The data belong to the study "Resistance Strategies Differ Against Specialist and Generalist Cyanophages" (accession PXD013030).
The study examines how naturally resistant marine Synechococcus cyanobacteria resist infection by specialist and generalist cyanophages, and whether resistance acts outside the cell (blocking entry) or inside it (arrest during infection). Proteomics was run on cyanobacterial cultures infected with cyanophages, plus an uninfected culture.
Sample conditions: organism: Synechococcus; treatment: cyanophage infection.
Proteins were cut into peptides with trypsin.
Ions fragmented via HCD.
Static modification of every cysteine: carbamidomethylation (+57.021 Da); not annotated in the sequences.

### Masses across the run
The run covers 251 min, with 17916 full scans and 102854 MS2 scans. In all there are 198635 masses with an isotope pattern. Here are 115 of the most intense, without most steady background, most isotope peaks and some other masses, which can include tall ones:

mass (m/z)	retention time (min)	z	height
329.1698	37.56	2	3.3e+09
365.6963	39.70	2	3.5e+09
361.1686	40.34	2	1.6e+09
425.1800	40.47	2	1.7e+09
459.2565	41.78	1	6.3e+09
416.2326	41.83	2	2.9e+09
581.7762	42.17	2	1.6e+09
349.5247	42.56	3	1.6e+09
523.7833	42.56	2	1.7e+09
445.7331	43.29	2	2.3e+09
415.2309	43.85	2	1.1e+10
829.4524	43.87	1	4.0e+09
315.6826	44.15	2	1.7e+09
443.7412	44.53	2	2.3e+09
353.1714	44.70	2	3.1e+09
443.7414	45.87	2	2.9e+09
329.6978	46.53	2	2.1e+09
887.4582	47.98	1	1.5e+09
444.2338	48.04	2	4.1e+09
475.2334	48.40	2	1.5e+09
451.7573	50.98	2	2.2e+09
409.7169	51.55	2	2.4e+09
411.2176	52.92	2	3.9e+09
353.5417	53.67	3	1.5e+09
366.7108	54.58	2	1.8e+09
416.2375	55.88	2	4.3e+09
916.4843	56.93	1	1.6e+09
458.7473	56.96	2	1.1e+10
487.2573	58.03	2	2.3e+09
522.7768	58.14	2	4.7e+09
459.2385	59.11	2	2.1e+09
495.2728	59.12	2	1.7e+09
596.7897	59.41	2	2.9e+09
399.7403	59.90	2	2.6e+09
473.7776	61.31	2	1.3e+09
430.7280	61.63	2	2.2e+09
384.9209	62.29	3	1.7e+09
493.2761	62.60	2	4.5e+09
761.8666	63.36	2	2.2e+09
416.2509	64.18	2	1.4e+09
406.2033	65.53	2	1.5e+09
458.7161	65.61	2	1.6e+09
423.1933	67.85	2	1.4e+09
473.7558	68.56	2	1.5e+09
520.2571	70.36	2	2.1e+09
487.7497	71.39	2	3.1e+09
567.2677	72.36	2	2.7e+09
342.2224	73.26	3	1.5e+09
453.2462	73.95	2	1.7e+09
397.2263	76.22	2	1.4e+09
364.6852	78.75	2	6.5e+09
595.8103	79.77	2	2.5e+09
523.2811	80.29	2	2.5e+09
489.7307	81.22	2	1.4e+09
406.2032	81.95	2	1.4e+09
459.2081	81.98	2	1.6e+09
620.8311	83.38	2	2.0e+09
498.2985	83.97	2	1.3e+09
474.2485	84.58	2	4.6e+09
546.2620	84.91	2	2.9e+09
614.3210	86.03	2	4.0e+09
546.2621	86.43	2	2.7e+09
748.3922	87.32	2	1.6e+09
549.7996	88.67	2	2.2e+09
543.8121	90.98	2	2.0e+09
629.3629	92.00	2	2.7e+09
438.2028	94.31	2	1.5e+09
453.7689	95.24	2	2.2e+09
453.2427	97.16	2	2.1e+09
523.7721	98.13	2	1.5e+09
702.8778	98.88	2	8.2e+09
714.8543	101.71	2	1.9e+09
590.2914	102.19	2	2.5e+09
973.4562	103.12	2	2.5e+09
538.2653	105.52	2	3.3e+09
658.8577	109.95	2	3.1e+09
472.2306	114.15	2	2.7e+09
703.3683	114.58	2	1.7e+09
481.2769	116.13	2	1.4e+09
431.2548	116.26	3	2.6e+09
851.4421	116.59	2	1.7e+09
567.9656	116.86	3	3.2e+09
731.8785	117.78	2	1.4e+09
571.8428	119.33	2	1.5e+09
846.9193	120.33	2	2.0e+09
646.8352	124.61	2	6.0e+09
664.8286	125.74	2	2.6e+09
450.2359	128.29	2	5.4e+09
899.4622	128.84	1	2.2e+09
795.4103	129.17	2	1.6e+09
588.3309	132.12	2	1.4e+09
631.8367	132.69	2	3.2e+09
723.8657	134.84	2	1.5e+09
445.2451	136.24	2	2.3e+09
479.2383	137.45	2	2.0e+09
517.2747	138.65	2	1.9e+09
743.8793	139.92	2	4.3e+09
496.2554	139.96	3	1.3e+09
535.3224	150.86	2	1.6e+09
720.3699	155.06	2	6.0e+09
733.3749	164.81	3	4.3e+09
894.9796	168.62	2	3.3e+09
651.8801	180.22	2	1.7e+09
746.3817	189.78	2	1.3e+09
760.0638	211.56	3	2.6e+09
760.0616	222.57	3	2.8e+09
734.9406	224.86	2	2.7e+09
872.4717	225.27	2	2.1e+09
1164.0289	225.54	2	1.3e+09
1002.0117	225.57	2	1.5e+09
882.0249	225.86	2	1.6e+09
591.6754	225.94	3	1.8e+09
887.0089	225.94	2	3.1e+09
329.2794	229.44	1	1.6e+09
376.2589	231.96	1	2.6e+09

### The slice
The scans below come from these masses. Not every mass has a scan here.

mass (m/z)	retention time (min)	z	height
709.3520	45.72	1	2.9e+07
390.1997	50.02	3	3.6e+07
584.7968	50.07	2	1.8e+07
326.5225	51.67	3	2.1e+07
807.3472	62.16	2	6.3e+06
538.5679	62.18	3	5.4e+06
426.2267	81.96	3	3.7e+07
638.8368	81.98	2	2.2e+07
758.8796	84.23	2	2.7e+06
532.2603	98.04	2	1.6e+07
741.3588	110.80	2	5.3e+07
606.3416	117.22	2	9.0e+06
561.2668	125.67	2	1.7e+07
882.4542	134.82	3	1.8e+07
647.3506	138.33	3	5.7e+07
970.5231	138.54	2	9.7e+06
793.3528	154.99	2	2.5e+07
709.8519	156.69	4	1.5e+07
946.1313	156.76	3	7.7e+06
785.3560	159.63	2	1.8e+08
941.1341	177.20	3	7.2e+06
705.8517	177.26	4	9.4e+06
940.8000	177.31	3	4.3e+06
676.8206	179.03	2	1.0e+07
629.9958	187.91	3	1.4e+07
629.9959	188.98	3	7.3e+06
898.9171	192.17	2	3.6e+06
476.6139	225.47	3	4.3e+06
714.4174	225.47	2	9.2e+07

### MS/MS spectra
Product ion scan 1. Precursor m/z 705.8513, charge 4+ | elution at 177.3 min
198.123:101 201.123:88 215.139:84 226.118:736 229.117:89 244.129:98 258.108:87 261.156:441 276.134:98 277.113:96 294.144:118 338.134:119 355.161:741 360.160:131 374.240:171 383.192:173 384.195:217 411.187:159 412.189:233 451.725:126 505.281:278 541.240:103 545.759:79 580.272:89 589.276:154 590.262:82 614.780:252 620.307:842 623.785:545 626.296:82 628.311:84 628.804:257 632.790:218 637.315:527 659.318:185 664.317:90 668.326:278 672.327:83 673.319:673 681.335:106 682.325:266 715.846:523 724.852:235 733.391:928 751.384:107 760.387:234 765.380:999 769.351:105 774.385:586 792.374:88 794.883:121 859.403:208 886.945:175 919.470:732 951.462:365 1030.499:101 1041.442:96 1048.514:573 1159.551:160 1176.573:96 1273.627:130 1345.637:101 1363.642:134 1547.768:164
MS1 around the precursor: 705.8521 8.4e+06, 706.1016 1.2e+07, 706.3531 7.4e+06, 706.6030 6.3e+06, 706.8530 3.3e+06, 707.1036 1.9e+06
Labelled peaks: y2 +NK = 261.16, y3 +I = 374.24, y4 +M = 505.28, y5 +D = 620.31, y6 +L = 733.39, y7 +W = 919.47, y8 +E = 1048.51, y9 +Q = 1176.57, y10 +P = 1273.63, y10^2 = 637.32, b13^2 = 681.34, b14^2 +S = 724.85, b15 +V = 1547.77, b15^2 = 774.39, b17^2 +PQ = 886.95, b18^2 +E = 951.46, y2-NH3 = 244.13, y7-NH3^2 = 451.73, y8-H2O = 1030.50, y9-NH3 = 1159.55, y9-NH3^2 = 580.27, y10-H2O^2 = 628.31, b13-H2O^2 = 672.33, b14-H2O^2 = 715.85, b15-H2O^2 = 765.38, internal PQ-CO = 198.12, internal LD-CO = 201.12, internal PQ = 226.12, internal LD = 229.12, internal QE = 258.11, internal PQE = 355.16, internal LDM = 360.16, internal PQEW = 541.24, internal PQEWLD = 769.35
Top candidate: AIPNTHLVM(+15.99)HGSSSVPQEWLDMINK
ID confidence: probable, 90%
Alternatives: none

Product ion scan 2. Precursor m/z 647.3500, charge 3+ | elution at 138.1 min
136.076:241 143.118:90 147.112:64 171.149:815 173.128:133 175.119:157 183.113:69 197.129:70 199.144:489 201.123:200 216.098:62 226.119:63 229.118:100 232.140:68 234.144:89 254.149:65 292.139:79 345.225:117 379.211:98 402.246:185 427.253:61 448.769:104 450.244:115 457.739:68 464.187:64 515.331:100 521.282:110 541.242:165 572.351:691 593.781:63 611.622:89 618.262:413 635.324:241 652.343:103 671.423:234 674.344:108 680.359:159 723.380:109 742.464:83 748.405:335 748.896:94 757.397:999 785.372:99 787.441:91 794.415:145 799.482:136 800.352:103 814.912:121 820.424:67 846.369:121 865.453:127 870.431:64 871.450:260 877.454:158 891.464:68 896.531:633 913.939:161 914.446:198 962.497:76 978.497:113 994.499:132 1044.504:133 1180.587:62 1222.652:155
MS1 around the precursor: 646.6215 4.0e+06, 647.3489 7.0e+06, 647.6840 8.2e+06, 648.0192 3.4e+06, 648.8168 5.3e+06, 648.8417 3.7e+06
Labelled peaks: y1 +R = 175.12, y3 +GL = 345.23, y4 +G = 402.25, y5 +I = 515.33, y6 +G = 572.35, y7 +V = 671.42, y8 +A = 742.46, y9 +G = 799.48, y10 +P = 896.53, y10^2 = 448.77, y14 = 1222.65, y15^2 +H = 680.36, y17^2 +PG = 757.40, y18^2 +D = 814.91, y19^2 +I = 871.45, b2 +VV = 199.14, b4 +ID = 427.25, b11 = 1044.50, a2 = 171.15, internal ID-CO = 201.12, internal PGA = 226.12, internal ID = 229.12, internal PGH = 292.14
Top candidate: VVIDPGHGGPDPGAVGIGGLR
ID confidence: secure, 99%
Alternatives: none

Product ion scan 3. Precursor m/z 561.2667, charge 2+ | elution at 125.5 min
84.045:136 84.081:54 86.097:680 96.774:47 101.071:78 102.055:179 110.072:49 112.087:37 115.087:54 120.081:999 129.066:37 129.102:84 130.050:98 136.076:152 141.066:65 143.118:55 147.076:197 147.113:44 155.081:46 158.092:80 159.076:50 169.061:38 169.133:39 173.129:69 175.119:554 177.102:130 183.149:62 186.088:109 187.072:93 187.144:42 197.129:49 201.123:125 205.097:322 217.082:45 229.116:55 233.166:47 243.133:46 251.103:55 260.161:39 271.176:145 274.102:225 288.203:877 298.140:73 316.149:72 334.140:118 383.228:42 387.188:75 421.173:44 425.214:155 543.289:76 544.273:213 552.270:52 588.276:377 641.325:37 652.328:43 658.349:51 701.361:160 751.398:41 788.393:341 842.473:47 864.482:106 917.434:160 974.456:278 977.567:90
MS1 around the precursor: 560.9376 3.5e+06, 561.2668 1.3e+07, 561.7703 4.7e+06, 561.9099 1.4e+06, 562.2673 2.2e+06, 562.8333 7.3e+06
Labelled peaks: y1 +R = 175.12, y3 +SY = 425.21, y4 +Y = 588.28, y5 +L = 701.36, y6 +S = 788.39, y7 +E = 917.43, y8 +G = 974.46, b2 +FG = 205.10, b3 +E = 334.14, b4 +S = 421.17, y1-NH3 = 158.09, a2 = 177.10, internal GE-CO = 159.08, internal GE-H2O = 169.06, internal SL-CO = 173.13, internal GE = 187.07, internal SL = 201.12, internal ES = 217.08, internal YS = 251.10, internal GES = 274.10, internal GESL = 387.19, immonium E-H2O = 84.05, immonium L/I = 86.10, immonium E = 102.06, immonium R-NH3 = 112.09, immonium F = 120.08, immonium Y = 136.08
Top candidate: FGESLYSYR
ID confidence: secure, 99%
Alternatives: none

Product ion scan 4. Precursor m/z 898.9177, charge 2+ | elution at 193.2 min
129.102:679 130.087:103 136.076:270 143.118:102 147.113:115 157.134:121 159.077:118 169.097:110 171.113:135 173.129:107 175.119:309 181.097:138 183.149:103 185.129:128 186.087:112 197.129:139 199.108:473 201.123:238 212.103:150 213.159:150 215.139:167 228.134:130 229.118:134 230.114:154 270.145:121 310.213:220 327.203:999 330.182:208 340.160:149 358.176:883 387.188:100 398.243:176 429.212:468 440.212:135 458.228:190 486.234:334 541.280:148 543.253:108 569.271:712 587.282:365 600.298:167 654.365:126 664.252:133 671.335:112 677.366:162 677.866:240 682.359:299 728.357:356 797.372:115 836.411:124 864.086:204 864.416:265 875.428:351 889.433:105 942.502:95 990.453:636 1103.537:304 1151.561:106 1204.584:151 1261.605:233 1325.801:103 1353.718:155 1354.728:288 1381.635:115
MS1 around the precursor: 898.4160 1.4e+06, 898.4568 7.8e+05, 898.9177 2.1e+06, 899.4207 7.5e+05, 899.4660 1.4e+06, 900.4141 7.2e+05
Labelled peaks: none made
Top candidate: not identified

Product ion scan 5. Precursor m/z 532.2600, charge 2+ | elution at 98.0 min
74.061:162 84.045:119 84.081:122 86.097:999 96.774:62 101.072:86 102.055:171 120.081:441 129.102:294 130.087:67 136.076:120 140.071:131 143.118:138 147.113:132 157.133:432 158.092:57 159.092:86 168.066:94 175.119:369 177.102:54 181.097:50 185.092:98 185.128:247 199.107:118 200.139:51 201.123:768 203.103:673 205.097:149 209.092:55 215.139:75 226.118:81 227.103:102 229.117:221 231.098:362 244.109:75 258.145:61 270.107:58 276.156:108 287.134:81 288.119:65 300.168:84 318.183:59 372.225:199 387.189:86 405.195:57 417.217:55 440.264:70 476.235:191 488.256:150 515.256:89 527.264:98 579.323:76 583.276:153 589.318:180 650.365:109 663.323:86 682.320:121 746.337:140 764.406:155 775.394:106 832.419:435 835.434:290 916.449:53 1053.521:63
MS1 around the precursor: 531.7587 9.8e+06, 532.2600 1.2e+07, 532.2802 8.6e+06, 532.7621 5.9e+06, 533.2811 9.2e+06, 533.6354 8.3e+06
Labelled peaks: y1 +K = 147.11, y2 +E = 276.16, y3 +E = 405.20, y4 +A = 476.24, y5 +L = 589.32, y6 +W = 775.39, y7 +G = 832.42, b2 +TE = 231.10, b3 +G = 288.12, y1-H2O = 129.10, y1-NH3 = 130.09, y2-H2O = 258.15, y3-H2O = 387.19, b3-H2O = 270.11, a1 = 74.06, a2 = 203.10, immonium E-H2O = 84.05, immonium K-NH3 = 84.08, immonium L/I = 86.10, immonium E = 102.06, immonium W = 159.09
Top candidate: TEGWLAEEK via the M+1 peak
ID confidence: secure, 99%
Alternatives: none

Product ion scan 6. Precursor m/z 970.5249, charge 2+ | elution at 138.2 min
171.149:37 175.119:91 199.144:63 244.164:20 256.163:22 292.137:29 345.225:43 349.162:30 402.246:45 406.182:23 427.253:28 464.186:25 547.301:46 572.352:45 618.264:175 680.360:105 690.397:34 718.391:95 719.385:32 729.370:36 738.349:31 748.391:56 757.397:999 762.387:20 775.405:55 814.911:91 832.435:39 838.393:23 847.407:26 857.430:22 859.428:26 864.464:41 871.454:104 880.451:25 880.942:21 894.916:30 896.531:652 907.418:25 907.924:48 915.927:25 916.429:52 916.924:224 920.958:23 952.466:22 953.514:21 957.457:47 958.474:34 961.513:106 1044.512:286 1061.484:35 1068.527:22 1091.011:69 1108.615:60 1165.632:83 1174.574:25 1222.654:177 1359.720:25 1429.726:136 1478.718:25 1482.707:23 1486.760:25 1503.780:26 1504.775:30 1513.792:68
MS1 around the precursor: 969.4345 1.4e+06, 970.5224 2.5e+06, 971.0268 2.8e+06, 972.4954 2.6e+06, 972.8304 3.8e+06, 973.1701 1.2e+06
The same neutral mass as scan 2, at another charge and at about the same time. Recurring here: scan 2's y4, y6, y10, y14, y15^2, y17^2, y18^2 and y19^2.
Labelled peaks: y1 +R = 175.12, y3 +GL = 345.23, y4 +G = 402.25, y6 +GI = 572.35, y10 = 896.53, y12 +PD = 1108.62, y13 +G = 1165.63, y14 +G = 1222.65, y15 +H = 1359.72, y15^2 = 680.36, y17 +PG = 1513.79, y17^2 = 757.40, y18^2 +D = 814.91, y19^2 +I = 871.45, b2 +VV = 199.14, b4 +ID = 427.25, b7 +PGH = 718.39, b8 +G = 775.41, b9 +G = 832.44, b11 +PD = 1044.51, y17-H2O^2 = 748.39, a2 = 171.15, a7 = 690.40, precursor-H2O^2 = 961.51, internal PGHG = 349.16, internal PGHGG = 406.18
Top candidate: VVIDPGHGGPDPGAVGIGGLR
ID confidence: secure, 99%
Alternatives: none

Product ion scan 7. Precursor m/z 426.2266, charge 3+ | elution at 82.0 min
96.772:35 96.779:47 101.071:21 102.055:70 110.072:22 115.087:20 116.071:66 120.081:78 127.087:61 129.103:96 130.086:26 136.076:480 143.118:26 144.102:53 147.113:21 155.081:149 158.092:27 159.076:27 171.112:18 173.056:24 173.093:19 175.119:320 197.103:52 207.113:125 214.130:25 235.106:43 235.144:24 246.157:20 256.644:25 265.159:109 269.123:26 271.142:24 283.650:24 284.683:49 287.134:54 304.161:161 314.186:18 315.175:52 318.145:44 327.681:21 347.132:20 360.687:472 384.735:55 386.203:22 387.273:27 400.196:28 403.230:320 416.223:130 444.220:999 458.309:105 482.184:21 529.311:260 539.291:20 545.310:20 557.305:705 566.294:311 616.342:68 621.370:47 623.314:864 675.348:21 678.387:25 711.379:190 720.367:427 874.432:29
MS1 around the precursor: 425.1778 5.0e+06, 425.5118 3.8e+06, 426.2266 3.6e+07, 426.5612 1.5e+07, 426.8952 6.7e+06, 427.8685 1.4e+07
Labelled peaks: y1 +R = 175.12, y2 +E = 304.16, y3 +V = 403.23, y4 +Y = 566.29, y4^2 = 283.65, y5 +G = 623.31, y6 +P = 720.37, y6^2 = 360.69, b2 +GR = 214.13, b4 +SE(+14.02) = 444.22, b5 +L = 557.31, b6^2 +P = 327.68, b7 +G = 711.38, y1-NH3 = 158.09, y2-NH3 = 287.13, y3-NH3 = 386.20, b2-NH3 = 197.10, b5-H2O = 539.29, a4 = 416.22, a5 = 529.31, internal PG-CO = 127.09, internal PG = 155.08, internal PGY = 318.15, immonium E = 102.06, immonium Y = 136.08
Top candidate: GRSE(+14.02)LPGYVER
ID confidence: probable, 85%
Alternatives: none

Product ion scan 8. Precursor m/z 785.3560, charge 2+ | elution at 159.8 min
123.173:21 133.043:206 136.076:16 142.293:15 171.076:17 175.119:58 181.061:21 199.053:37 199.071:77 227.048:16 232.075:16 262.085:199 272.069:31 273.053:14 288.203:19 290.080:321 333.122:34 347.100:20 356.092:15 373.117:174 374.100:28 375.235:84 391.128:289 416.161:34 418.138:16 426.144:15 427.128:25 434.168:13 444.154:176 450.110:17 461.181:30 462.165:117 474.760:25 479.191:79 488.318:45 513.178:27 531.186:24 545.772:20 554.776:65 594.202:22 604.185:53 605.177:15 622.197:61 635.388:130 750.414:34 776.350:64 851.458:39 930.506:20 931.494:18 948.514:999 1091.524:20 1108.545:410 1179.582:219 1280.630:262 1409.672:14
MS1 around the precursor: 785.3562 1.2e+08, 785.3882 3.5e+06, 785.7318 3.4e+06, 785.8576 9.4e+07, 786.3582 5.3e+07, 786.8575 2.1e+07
Labelled peaks: y1 +R = 175.12, y2 +I = 288.20, y3 +S = 375.24, y4 +L = 488.32, y5 +F = 635.39, y6 +D = 750.41, y7 +T = 851.46, y8 +P = 948.51, y8^2 = 474.76, y9 +C = 1108.55, y9^2 = 554.78, y10 +A = 1179.58, y11 +T = 1280.63, y12 +E = 1409.67, b2 +CE = 290.08, b3 +T = 391.13, b4 +A = 462.17, b5 +C = 622.20, y8-H2O = 930.51, y8-NH3 = 931.49, y9-NH3 = 1091.52, y9-H2O^2 = 545.77, b2-H2O = 272.07, b3-H2O = 373.12, b4-H2O = 444.15, b5-H2O = 604.19, a1 = 133.04, a2 = 262.09, a4 = 434.17, a5 = 594.20, precursor-H2O^2 = 776.35, internal AC = 232.08, internal TAC = 333.12
Top candidate: CETACPTDFLSIR
ID confidence: secure, 99%
Alternatives: none

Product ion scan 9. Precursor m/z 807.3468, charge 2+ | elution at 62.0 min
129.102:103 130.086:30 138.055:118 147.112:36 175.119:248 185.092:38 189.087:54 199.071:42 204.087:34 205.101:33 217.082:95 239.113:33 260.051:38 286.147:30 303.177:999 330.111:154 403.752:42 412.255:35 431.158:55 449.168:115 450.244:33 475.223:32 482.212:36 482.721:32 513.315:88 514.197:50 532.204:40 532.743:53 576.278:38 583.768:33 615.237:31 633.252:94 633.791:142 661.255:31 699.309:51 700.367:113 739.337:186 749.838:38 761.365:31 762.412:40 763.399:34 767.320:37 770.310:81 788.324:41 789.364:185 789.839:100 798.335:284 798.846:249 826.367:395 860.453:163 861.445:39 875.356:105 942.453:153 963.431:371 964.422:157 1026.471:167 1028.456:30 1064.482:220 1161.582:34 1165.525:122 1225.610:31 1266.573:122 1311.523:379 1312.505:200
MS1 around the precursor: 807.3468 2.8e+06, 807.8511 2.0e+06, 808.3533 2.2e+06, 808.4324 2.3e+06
Labelled peaks: y1 +R = 175.12, y2 +Q = 303.18, y4 +GD = 475.22, y5 +T = 576.28, y6 +Y = 739.34, y7 +S = 826.37, y8 +H = 963.43, y8^2 = 482.21, y9 +T = 1064.48, y9^2 = 532.74, y10 +T = 1165.53, y11 +T = 1266.57, y11^2 = 633.79, b4 = 449.17, b7 +TTH = 788.32, b8 +S = 875.36, b12 = 1311.52, y2-NH3 = 286.15, b3-H2O = 330.11, b4-H2O = 431.16, b5-H2O = 532.20, b6-H2O = 633.25, b7-H2O = 770.31, precursor-H2O^2 = 798.34, precursor-NH3^2 = 798.85, internal TH = 239.11
Top candidate: (+42.01)-GTM(+15.99)TTTHSYTGDQR
ID confidence: probable, 85%
Alternatives: none

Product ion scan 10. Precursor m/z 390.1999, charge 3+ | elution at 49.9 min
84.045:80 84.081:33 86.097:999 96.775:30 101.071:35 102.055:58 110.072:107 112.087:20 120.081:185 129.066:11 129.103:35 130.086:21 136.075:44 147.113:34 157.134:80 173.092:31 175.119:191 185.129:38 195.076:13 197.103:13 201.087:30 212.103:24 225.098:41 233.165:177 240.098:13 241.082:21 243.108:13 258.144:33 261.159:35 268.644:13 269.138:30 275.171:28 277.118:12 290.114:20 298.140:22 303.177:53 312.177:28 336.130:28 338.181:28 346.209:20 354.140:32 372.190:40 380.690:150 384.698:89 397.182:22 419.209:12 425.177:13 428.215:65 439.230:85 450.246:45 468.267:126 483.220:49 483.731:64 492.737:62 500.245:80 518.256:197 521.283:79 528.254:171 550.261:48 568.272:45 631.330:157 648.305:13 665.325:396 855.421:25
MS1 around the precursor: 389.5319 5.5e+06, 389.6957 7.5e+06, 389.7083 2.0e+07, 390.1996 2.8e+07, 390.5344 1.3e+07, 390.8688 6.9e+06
Labelled peaks: y1 +R = 175.12, y2 +H = 312.18, y4 +GV = 468.27, y5 +Y = 631.33, y6^2 +H = 384.70, y7 +S = 855.42, y7^2 = 428.22, y8^2 +E = 492.74, y9^2 +A = 528.25, b2 +LA = 185.13, y7-H2O^2 = 419.21, y8-H2O^2 = 483.73, a2 = 157.13, internal AE-CO = 173.09, internal SH-CO = 197.10, internal AE = 201.09, internal SH = 225.10, internal ESH-H2O = 336.13, internal ESH = 354.14, internal AESH = 425.18, immonium E-H2O = 84.05, immonium L/I = 86.10, immonium E = 102.06, immonium H = 110.07, immonium R-NH3 = 112.09, immonium Y = 136.08
Top candidate: LAESHYGVHR
ID confidence: secure, 99%
Alternatives: none

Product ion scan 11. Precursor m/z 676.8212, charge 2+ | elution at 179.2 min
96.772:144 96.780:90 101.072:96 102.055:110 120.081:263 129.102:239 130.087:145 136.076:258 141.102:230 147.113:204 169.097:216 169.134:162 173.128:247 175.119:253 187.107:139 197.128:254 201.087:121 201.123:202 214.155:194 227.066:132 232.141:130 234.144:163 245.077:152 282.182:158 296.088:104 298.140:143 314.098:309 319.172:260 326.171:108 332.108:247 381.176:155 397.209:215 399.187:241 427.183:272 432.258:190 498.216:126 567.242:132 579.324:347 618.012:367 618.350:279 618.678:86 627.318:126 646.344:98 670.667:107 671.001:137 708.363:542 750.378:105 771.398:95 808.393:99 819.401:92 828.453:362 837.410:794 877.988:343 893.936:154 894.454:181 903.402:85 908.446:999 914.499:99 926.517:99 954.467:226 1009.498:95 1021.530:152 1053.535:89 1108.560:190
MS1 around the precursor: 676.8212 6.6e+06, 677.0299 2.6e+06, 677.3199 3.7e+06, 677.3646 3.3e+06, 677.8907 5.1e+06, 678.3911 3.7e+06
Labelled peaks: y1 +R = 175.12, y2 +G = 232.14, y3 +S = 319.17, y4 +L = 432.26, y5 +F = 579.32, y6 +E = 708.36, y7 +E = 837.41, y8 +A = 908.45, y9 +L = 1021.53, y10 +S = 1108.56, b2 +ED = 245.08, b3 +S = 332.11, y7-H2O = 819.40, b2-H2O = 227.07, b3-H2O = 314.10, b4-H2O = 427.18, b5-H2O = 498.22, a1 = 102.06, internal SL-CO = 173.13, internal AE = 201.09, internal SL = 201.12, immonium F = 120.08
Top candidate: EDSLAEEFLSGR
ID confidence: secure, 99%
Alternatives: none

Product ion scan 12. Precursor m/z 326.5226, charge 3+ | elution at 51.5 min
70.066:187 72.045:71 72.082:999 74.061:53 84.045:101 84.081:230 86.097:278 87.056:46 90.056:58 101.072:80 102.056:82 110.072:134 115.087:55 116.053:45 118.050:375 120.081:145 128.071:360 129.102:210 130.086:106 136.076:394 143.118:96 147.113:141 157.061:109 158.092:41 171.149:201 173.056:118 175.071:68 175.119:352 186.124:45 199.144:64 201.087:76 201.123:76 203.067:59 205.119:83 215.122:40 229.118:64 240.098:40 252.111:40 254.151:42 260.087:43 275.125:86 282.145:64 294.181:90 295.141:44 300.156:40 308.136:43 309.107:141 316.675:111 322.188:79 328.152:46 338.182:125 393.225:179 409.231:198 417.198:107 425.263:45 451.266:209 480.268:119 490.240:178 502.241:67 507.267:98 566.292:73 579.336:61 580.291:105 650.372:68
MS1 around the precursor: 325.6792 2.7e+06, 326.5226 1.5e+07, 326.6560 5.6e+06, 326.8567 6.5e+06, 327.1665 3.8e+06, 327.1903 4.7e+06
Labelled peaks: y1 +R = 175.12, y3 +PH = 409.23, y3^2 = 205.12, b2 +VV = 199.14, y1-NH3 = 158.09, b8-H2O^2 = 393.23, a2 = 171.15, internal AVE-H2O = 282.15, internal AVE = 300.16, immonium P = 70.07, immonium V = 72.08, immonium E-H2O = 84.05, immonium E = 102.06, immonium H = 110.07
Top candidate: VVAAVEPHR
ID confidence: uncertain, 55%
Alternatives: none

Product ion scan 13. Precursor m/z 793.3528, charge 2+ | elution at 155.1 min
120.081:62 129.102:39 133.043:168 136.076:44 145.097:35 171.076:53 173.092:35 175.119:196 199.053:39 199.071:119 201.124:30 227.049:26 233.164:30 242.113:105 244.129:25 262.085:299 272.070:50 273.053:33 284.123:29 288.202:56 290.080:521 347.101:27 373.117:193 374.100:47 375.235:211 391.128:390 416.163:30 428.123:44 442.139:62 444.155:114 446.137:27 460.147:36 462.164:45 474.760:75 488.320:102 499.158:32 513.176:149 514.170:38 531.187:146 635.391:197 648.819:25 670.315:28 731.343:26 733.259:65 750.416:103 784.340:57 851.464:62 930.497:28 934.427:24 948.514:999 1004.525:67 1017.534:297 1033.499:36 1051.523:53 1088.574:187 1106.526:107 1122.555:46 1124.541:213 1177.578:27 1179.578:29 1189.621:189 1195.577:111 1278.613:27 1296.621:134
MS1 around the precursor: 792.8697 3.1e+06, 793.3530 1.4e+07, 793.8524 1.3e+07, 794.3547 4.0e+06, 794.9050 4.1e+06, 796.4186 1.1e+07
Relative to scan 8, this peptide measures about 15.99 Da heavier. The peaks in common include that scan's b4, y1, y2, y3, y4, y5, y6 and y7. Shifted by that mass: that scan's y9 to 1124.54, y10 to 1195.58, y11 to 1296.62.
Labelled peaks: y1 +R = 175.12, y2 +I = 288.20, y3 +S = 375.24, y4 +L = 488.32, y5 +F = 635.39, y6 +D = 750.42, y7 +T = 851.46, y9 +CP(+15.99) = 1124.54, y10 +A = 1195.58, y11 +T = 1296.62, y11^2 = 648.82, b2 +CE = 290.08, b3 +T = 391.13, b4 +A = 462.16, y9-H2O = 1106.53, y10-H2O = 1177.58, y11-H2O = 1278.61, b2-H2O = 272.07, b3-H2O = 373.12, b4-H2O = 444.16, a1 = 133.04, a2 = 262.09, precursor-H2O^2 = 784.34, internal TA-CO = 145.10, internal TA = 173.09, internal LS = 201.12, immonium F = 120.08
Top candidate: CETACP(+15.99)TDFLSIR
ID confidence: favoured, 70%
Alternatives: none

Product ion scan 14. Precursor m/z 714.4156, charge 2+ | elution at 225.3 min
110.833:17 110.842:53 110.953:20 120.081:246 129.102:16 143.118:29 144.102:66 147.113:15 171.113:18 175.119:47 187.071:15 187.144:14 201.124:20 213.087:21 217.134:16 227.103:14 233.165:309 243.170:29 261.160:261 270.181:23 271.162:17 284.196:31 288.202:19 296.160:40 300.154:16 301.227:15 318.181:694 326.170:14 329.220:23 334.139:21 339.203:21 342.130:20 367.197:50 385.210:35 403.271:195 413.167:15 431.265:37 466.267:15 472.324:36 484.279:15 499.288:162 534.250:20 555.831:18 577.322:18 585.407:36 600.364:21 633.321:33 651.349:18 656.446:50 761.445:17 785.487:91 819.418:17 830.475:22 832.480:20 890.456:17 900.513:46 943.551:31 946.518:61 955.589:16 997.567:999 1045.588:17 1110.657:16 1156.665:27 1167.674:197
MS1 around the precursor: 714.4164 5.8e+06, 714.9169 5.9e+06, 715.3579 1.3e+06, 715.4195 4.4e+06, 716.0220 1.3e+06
Labelled peaks: y1 +R = 175.12, y2 +L = 288.20, y4 +AL = 472.32, y5 +L = 585.41, y6 +A = 656.45, y7 +E = 785.49, y8 +D = 900.51, y9 +P = 997.57, y9^2 = 499.29, y10 +L = 1110.66, y10^2 = 555.83, y11 +G = 1167.67, b2 +FL = 261.16, b3 +G = 318.18, b4 +L = 431.27, a2 = 233.17, a4 = 403.27, internal LG-CO = 143.12, internal LG = 171.11, internal PD = 213.09, internal LGL = 284.20, internal LPD = 326.17, internal PDE = 342.13, internal EALA = 385.21, internal PDEA = 413.17, immonium F = 120.08
Top candidate: FLGLPDEALALLR
ID confidence: secure, 99%
Alternatives: none

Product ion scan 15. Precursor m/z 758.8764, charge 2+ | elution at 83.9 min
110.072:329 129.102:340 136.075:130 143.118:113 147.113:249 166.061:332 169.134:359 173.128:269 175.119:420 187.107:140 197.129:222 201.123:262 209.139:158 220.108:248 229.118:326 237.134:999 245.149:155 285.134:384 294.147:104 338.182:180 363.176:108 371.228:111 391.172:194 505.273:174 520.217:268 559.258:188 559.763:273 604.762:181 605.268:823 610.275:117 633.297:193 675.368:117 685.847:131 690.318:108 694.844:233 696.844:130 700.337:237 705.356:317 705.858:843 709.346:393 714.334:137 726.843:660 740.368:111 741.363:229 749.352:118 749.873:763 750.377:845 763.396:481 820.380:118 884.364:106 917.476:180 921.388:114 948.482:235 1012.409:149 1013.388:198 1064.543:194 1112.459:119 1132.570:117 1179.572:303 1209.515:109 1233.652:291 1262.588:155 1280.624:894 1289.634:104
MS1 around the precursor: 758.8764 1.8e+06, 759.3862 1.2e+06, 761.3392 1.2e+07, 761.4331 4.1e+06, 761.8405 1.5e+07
Labelled peaks: y1 +R = 175.12, y5 = 505.27, y9 = 917.48, y10 +F = 1064.54, y11 +D = 1179.57, y12 +T = 1280.62, y13^2 +H = 709.35, b2 +VH = 237.13, b3 +T = 338.18, y13-H2O^2 = 700.34, a2 = 209.14, precursor-H2O^2 = 749.87, immonium H = 110.07, precursor-H2O^2 isotope = 750.38
Top candidate: VHTDFNQAVTATGR
ID confidence: secure, 99%
Alternatives: none

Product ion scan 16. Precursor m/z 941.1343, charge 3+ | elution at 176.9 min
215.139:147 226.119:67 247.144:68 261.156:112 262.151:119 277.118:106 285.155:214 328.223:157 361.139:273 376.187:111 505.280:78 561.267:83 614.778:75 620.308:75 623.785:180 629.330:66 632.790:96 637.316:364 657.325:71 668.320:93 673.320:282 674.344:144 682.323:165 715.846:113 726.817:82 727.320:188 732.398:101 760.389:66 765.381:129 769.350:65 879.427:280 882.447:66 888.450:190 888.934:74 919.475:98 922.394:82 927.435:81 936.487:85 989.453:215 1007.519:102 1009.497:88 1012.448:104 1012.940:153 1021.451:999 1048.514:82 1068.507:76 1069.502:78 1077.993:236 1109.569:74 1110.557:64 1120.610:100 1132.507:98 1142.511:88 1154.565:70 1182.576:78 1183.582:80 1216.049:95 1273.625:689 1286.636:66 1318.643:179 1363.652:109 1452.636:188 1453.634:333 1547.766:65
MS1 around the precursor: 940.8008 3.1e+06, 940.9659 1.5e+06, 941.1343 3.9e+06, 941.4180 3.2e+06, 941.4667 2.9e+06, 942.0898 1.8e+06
Labelled peaks: y2 +NK = 261.16, y4 +MI = 505.28, y5 +D = 620.31, y7 +WL = 919.48, y8 +E = 1048.51, y10 +PQ = 1273.63, y10^2 = 637.32, y23^2 = 1318.64, y23^3 = 879.43, b15 = 1547.77, y23-CH4SO^2 = 1286.64, b14-H2O^2 = 715.85, b15-H2O^2 = 765.38, internal PQEWLD = 769.35
Top candidate: AIPNTHLVM(+15.99)HGSSSVPQEWLDMINK via the M+1 peak
ID confidence: uncertain, 45%
Alternatives: AIP(+15.99)NTHLVMHGSSSVPQEWLDMINK via the M+1 peak, outside chance, 30%; AIPNTH(+15.99)LVMHGSSSVPQEWLDMINK via the M+1 peak, outside chance, 5%; AIPNTHLVMH(+15.99)GSSSVPQEWLDMINK via the M+1 peak, outside chance, 5%

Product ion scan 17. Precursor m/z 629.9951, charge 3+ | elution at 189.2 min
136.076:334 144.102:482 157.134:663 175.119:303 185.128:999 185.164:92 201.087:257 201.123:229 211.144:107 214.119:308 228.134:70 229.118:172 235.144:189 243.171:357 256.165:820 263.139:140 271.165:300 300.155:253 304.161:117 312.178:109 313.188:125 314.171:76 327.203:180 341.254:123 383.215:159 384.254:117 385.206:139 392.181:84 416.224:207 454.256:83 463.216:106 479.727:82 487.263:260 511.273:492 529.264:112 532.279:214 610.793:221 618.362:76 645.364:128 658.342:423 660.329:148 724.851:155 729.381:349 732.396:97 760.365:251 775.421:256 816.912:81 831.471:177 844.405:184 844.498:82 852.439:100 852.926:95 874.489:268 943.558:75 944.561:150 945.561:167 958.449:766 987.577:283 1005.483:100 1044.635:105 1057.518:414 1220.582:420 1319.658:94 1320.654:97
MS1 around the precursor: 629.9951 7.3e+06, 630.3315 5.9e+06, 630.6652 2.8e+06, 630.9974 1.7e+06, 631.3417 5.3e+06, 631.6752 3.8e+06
Labelled peaks: y1 +R = 175.12, y2 +H = 312.18, y3 +A = 383.22, y4 +A = 454.26, y5 +G = 511.27, y6 +F = 658.34, y7 +A = 729.38, y8 +D = 844.41, y9 +N = 958.45, y9^2 = 479.73, y10 +V = 1057.52, y10^2 = 529.26, y11 +Y = 1220.58, y11^2 = 610.79, y12 +V = 1319.66, y12^2 = 660.33, y13^2 +E = 724.85, y14^2 +A = 760.37, y15^2 +L = 816.91, b2 +LA = 185.13, b3 +A = 256.17, a2 = 157.13, internal AE = 201.09, internal EV-CO = 201.12, internal VN = 214.12, internal EV = 229.12, internal VY-CO = 235.14, internal VY = 263.14, internal AEV = 300.16, internal LAE = 314.17, internal AALA = 327.20, internal ALAE = 385.21, internal EVY = 392.18, internal AEVY = 463.22, immonium Y = 136.08, y12 isotope = 1320.65
Top candidate: LAALAEVYVNDAFGAAHR
ID confidence: probable, 95%
Alternatives: none

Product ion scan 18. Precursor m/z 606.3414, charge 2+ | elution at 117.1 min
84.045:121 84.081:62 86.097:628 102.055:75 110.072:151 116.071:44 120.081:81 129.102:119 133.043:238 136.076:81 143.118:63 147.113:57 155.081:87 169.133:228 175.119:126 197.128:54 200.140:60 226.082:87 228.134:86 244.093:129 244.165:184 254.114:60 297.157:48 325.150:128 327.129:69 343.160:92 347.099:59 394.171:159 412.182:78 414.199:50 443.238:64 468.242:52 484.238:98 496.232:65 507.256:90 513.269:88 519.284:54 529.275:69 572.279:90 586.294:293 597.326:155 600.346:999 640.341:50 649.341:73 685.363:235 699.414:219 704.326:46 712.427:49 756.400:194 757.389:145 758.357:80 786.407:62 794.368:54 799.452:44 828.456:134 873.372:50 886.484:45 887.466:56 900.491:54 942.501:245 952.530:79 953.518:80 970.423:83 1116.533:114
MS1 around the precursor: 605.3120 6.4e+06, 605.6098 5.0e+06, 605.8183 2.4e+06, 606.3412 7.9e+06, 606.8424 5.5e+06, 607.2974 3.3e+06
Labelled peaks: y1 +R = 175.12, y6 = 600.35, y7 +V = 699.41, y8 +E = 828.46, y9 +N = 942.50, b5 = 513.27, a2 = 129.10, internal NEV-H2O = 325.15, internal NEV = 343.16, internal GINE = 414.20, immonium E-H2O = 84.05, immonium L/I = 86.10, immonium E = 102.06
Top candidate: VGINEVPSGLAR
ID confidence: probable, 90%
Alternatives: none

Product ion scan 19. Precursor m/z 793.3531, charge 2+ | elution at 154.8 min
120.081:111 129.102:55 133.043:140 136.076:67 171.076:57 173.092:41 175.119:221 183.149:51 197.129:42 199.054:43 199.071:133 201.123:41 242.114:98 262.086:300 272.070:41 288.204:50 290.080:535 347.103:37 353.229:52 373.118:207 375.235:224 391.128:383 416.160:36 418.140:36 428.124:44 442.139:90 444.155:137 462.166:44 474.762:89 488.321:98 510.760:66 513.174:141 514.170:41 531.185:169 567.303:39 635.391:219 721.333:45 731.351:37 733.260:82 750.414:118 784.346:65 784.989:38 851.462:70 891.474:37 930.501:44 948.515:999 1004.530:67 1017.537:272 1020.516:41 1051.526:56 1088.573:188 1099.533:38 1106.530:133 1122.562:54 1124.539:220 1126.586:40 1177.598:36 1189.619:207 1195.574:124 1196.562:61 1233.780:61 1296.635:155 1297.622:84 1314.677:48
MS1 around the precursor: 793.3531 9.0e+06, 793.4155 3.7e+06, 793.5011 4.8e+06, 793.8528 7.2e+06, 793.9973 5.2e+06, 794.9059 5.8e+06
Against scan 8, this peptide measures about 15.99 Da heavier. Shared peaks include scan 8's b4, y1, y2, y3, y4, y5, y6 and y7. Moved by the same mass: scan 8's y9 to 1124.54, y10 to 1195.57, y11 to 1296.64.
Labelled peaks: y1 +R = 175.12, y2 +I = 288.20, y3 +S = 375.24, y4 +L = 488.32, y5 +F = 635.39, y6 +D = 750.41, y7 +T = 851.46, y9 +CP(+15.99) = 1124.54, y10 +A = 1195.57, y11 +T = 1296.64, b2 +CE = 290.08, b3 +T = 391.13, b4 +A = 462.17, y9-H2O = 1106.53, b2-H2O = 272.07, b3-H2O = 373.12, b4-H2O = 444.16, a1 = 133.04, a2 = 262.09, precursor-H2O^2 = 784.35, internal TA = 173.09, internal LS = 201.12, immonium F = 120.08
Top candidate: CETACP(+15.99)TDFLSIR
ID confidence: favoured, 75%
Alternatives: none

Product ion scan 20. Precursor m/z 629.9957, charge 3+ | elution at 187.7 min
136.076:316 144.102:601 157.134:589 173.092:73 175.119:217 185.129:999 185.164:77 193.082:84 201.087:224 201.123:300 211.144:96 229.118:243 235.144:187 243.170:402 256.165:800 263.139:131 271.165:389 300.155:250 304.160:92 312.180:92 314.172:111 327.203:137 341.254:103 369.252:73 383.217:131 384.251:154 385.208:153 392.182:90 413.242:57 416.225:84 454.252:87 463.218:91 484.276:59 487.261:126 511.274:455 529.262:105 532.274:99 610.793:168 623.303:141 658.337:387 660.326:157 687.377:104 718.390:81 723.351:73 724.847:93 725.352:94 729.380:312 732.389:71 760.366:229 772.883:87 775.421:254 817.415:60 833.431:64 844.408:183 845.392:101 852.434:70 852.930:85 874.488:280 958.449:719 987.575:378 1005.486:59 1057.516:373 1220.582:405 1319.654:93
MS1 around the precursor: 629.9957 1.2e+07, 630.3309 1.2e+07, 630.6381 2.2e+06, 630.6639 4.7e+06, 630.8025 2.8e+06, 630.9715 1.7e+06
The same precursor as scan 17. Shared peaks include scan 17's y10, y10^2, y11, y11^2, y12, y12^2, y13^2 and y14^2.
Labelled peaks: y1 +R = 175.12, y2 +H = 312.18, y3 +A = 383.22, y4 +A = 454.25, y5 +G = 511.27, y6 +F = 658.34, y7 +A = 729.38, y8 +D = 844.41, y9 +N = 958.45, y10 +V = 1057.52, y10^2 = 529.26, y11 +Y = 1220.58, y11^2 = 610.79, y12 +V = 1319.65, y12^2 = 660.33, y13^2 +E = 724.85, y14^2 +A = 760.37, y16^2 +AL = 852.43, b2 +LA = 185.13, b3 +A = 256.17, b4 +L = 369.25, a2 = 157.13, a4 = 341.25, internal AE-CO = 173.09, internal AE = 201.09, internal EV-CO = 201.12, internal EV = 229.12, internal VY-CO = 235.14, internal VY = 263.14, internal AEV = 300.16, internal LAE = 314.17, internal AALA = 327.20, internal ALAE = 385.21, internal EVY = 392.18, internal LAEV = 413.24, internal AEVY = 463.22, immonium Y = 136.08, y13^2 isotope = 725.35, y16^2 isotope = 852.93
Top candidate: LAALAEVYVNDAFGAAHR
ID confidence: probable, 95%
Alternatives: none

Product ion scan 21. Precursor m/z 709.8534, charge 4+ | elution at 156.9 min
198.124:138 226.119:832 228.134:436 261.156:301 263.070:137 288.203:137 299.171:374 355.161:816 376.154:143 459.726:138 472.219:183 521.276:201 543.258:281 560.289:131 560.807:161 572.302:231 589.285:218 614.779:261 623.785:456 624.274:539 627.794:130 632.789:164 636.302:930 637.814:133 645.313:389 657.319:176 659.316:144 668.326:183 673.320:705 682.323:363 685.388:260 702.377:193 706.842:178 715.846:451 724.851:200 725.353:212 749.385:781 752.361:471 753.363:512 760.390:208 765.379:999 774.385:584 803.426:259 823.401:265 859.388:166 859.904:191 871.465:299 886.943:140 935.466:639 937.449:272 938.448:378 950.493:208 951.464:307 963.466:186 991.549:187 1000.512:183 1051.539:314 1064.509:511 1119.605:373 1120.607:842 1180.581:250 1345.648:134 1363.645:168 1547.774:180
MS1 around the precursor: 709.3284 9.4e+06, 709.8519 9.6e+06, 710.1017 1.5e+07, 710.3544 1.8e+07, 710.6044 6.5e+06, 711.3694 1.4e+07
Against scan 1, the neutral mass is about 16.01 Da heavier. Shared peaks include that scan's b14^2, b15, b15^2, b17^2, b18^2 and y2. Moved by the same mass, divided by the ion's charge: scan 1's y5 to 636.30, y6 to 749.39, y7 to 935.47, y8 to 1064.51, y10^2 to 645.31.
Labelled peaks: y2 +NK = 261.16, y4 +M(+15.99)I = 521.28, y5 +D = 636.30, y6 +L = 749.39, y7 +W = 935.47, y8 +E = 1064.51, y10^2 +PQ = 645.31, b12^2 = 637.81, b14^2 +SS = 724.85, b15 +V = 1547.77, b15^2 = 774.39, b17^2 +PQ = 886.94, b18^2 +E = 951.46, b24^2 = 1345.65, y5-CH4SO = 572.30, y6-CH4SO = 685.39, y7-CH4SO = 871.47, y7-NH3^2 = 459.73, y8-CH4SO = 1000.51, b14-H2O^2 = 715.85, b15-H2O^2 = 765.38, internal PQE = 355.16, internal LDM(+15.99) = 376.15, b14^2 isotope = 725.35
Top candidate: AIPNTHLVM(+15.99)HGSSSVPQEWLDM(+15.99)INK
ID confidence: probable, 90%
Alternatives: none

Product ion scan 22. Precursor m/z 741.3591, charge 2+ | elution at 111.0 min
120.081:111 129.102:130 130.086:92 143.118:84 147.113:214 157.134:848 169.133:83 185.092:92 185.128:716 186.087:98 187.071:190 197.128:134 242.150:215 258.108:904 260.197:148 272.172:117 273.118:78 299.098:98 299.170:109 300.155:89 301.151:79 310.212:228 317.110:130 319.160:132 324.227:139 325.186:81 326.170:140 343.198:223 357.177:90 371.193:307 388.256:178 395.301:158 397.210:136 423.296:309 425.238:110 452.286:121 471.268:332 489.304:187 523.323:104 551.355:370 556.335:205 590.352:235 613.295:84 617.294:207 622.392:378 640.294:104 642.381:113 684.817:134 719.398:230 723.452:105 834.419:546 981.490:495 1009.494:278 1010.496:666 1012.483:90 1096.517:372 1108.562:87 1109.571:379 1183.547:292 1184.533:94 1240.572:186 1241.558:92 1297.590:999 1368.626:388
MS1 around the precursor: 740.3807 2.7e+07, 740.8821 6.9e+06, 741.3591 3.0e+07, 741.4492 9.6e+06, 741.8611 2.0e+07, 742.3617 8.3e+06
Labelled peaks: none made
Top candidate: no peptide assigned

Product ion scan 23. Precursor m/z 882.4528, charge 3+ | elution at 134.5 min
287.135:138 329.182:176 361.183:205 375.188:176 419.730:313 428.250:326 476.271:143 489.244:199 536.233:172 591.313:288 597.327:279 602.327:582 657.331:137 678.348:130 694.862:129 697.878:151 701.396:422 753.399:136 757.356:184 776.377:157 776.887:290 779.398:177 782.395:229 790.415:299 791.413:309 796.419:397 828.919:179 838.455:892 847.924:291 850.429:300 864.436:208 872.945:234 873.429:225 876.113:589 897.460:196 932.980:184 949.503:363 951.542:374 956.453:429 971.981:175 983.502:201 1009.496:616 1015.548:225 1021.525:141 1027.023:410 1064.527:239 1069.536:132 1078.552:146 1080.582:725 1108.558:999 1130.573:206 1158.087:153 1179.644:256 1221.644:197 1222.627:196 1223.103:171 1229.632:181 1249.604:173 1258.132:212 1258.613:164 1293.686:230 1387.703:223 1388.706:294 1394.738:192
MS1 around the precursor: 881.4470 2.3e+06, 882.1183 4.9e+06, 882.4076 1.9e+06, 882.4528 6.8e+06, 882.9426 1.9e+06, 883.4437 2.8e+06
Labelled peaks: none made
Top candidate: not identified

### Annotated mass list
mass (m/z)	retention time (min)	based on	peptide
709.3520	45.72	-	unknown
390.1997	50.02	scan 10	LAESHYGVHR
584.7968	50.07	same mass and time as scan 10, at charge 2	LAESHYGVHR
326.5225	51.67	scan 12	VVAAVEPHR (uncertain)
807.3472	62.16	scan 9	(+42.01)-GTM(+15.99)TTTHSYTGDQR
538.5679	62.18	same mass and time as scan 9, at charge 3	(+42.01)-GTM(+15.99)TTTHSYTGDQR
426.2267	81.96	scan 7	GRSE(+14.02)LPGYVER
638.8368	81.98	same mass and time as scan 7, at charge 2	GRSE(+14.02)LPGYVER
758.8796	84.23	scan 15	VHTDFNQAVTATGR
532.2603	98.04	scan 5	TEGWLAEEK via the M+1 peak
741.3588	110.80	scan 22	unknown
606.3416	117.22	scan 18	VGINEVPSGLAR
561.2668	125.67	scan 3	FGESLYSYR
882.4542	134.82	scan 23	unknown
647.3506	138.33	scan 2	VVIDPGHGGPDPGAVGIGGLR
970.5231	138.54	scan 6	VVIDPGHGGPDPGAVGIGGLR
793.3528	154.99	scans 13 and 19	CETACP(+15.99)TDFLSIR (uncertain)
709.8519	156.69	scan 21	AIPNTHLVM(+15.99)HGSSSVPQEWLDM(+15.99)INK
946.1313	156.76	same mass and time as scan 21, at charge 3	AIPNTHLVM(+15.99)HGSSSVPQEWLDM(+15.99)INK
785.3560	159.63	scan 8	CETACPTDFLSIR
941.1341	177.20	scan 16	AIPNTHLVM(+15.99)HGSSSVPQEWLDMINK via the M+1 peak (site uncertain)
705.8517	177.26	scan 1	AIPNTHLVM(+15.99)HGSSSVPQEWLDMINK
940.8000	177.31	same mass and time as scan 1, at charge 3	AIPNTHLVM(+15.99)HGSSSVPQEWLDMINK
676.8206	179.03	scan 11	EDSLAEEFLSGR
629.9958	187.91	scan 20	LAALAEVYVNDAFGAAHR
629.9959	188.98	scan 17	LAALAEVYVNDAFGAAHR
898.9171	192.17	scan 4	unknown
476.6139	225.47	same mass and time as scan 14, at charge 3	FLGLPDEALALLR
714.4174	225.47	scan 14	FLGLPDEALALLR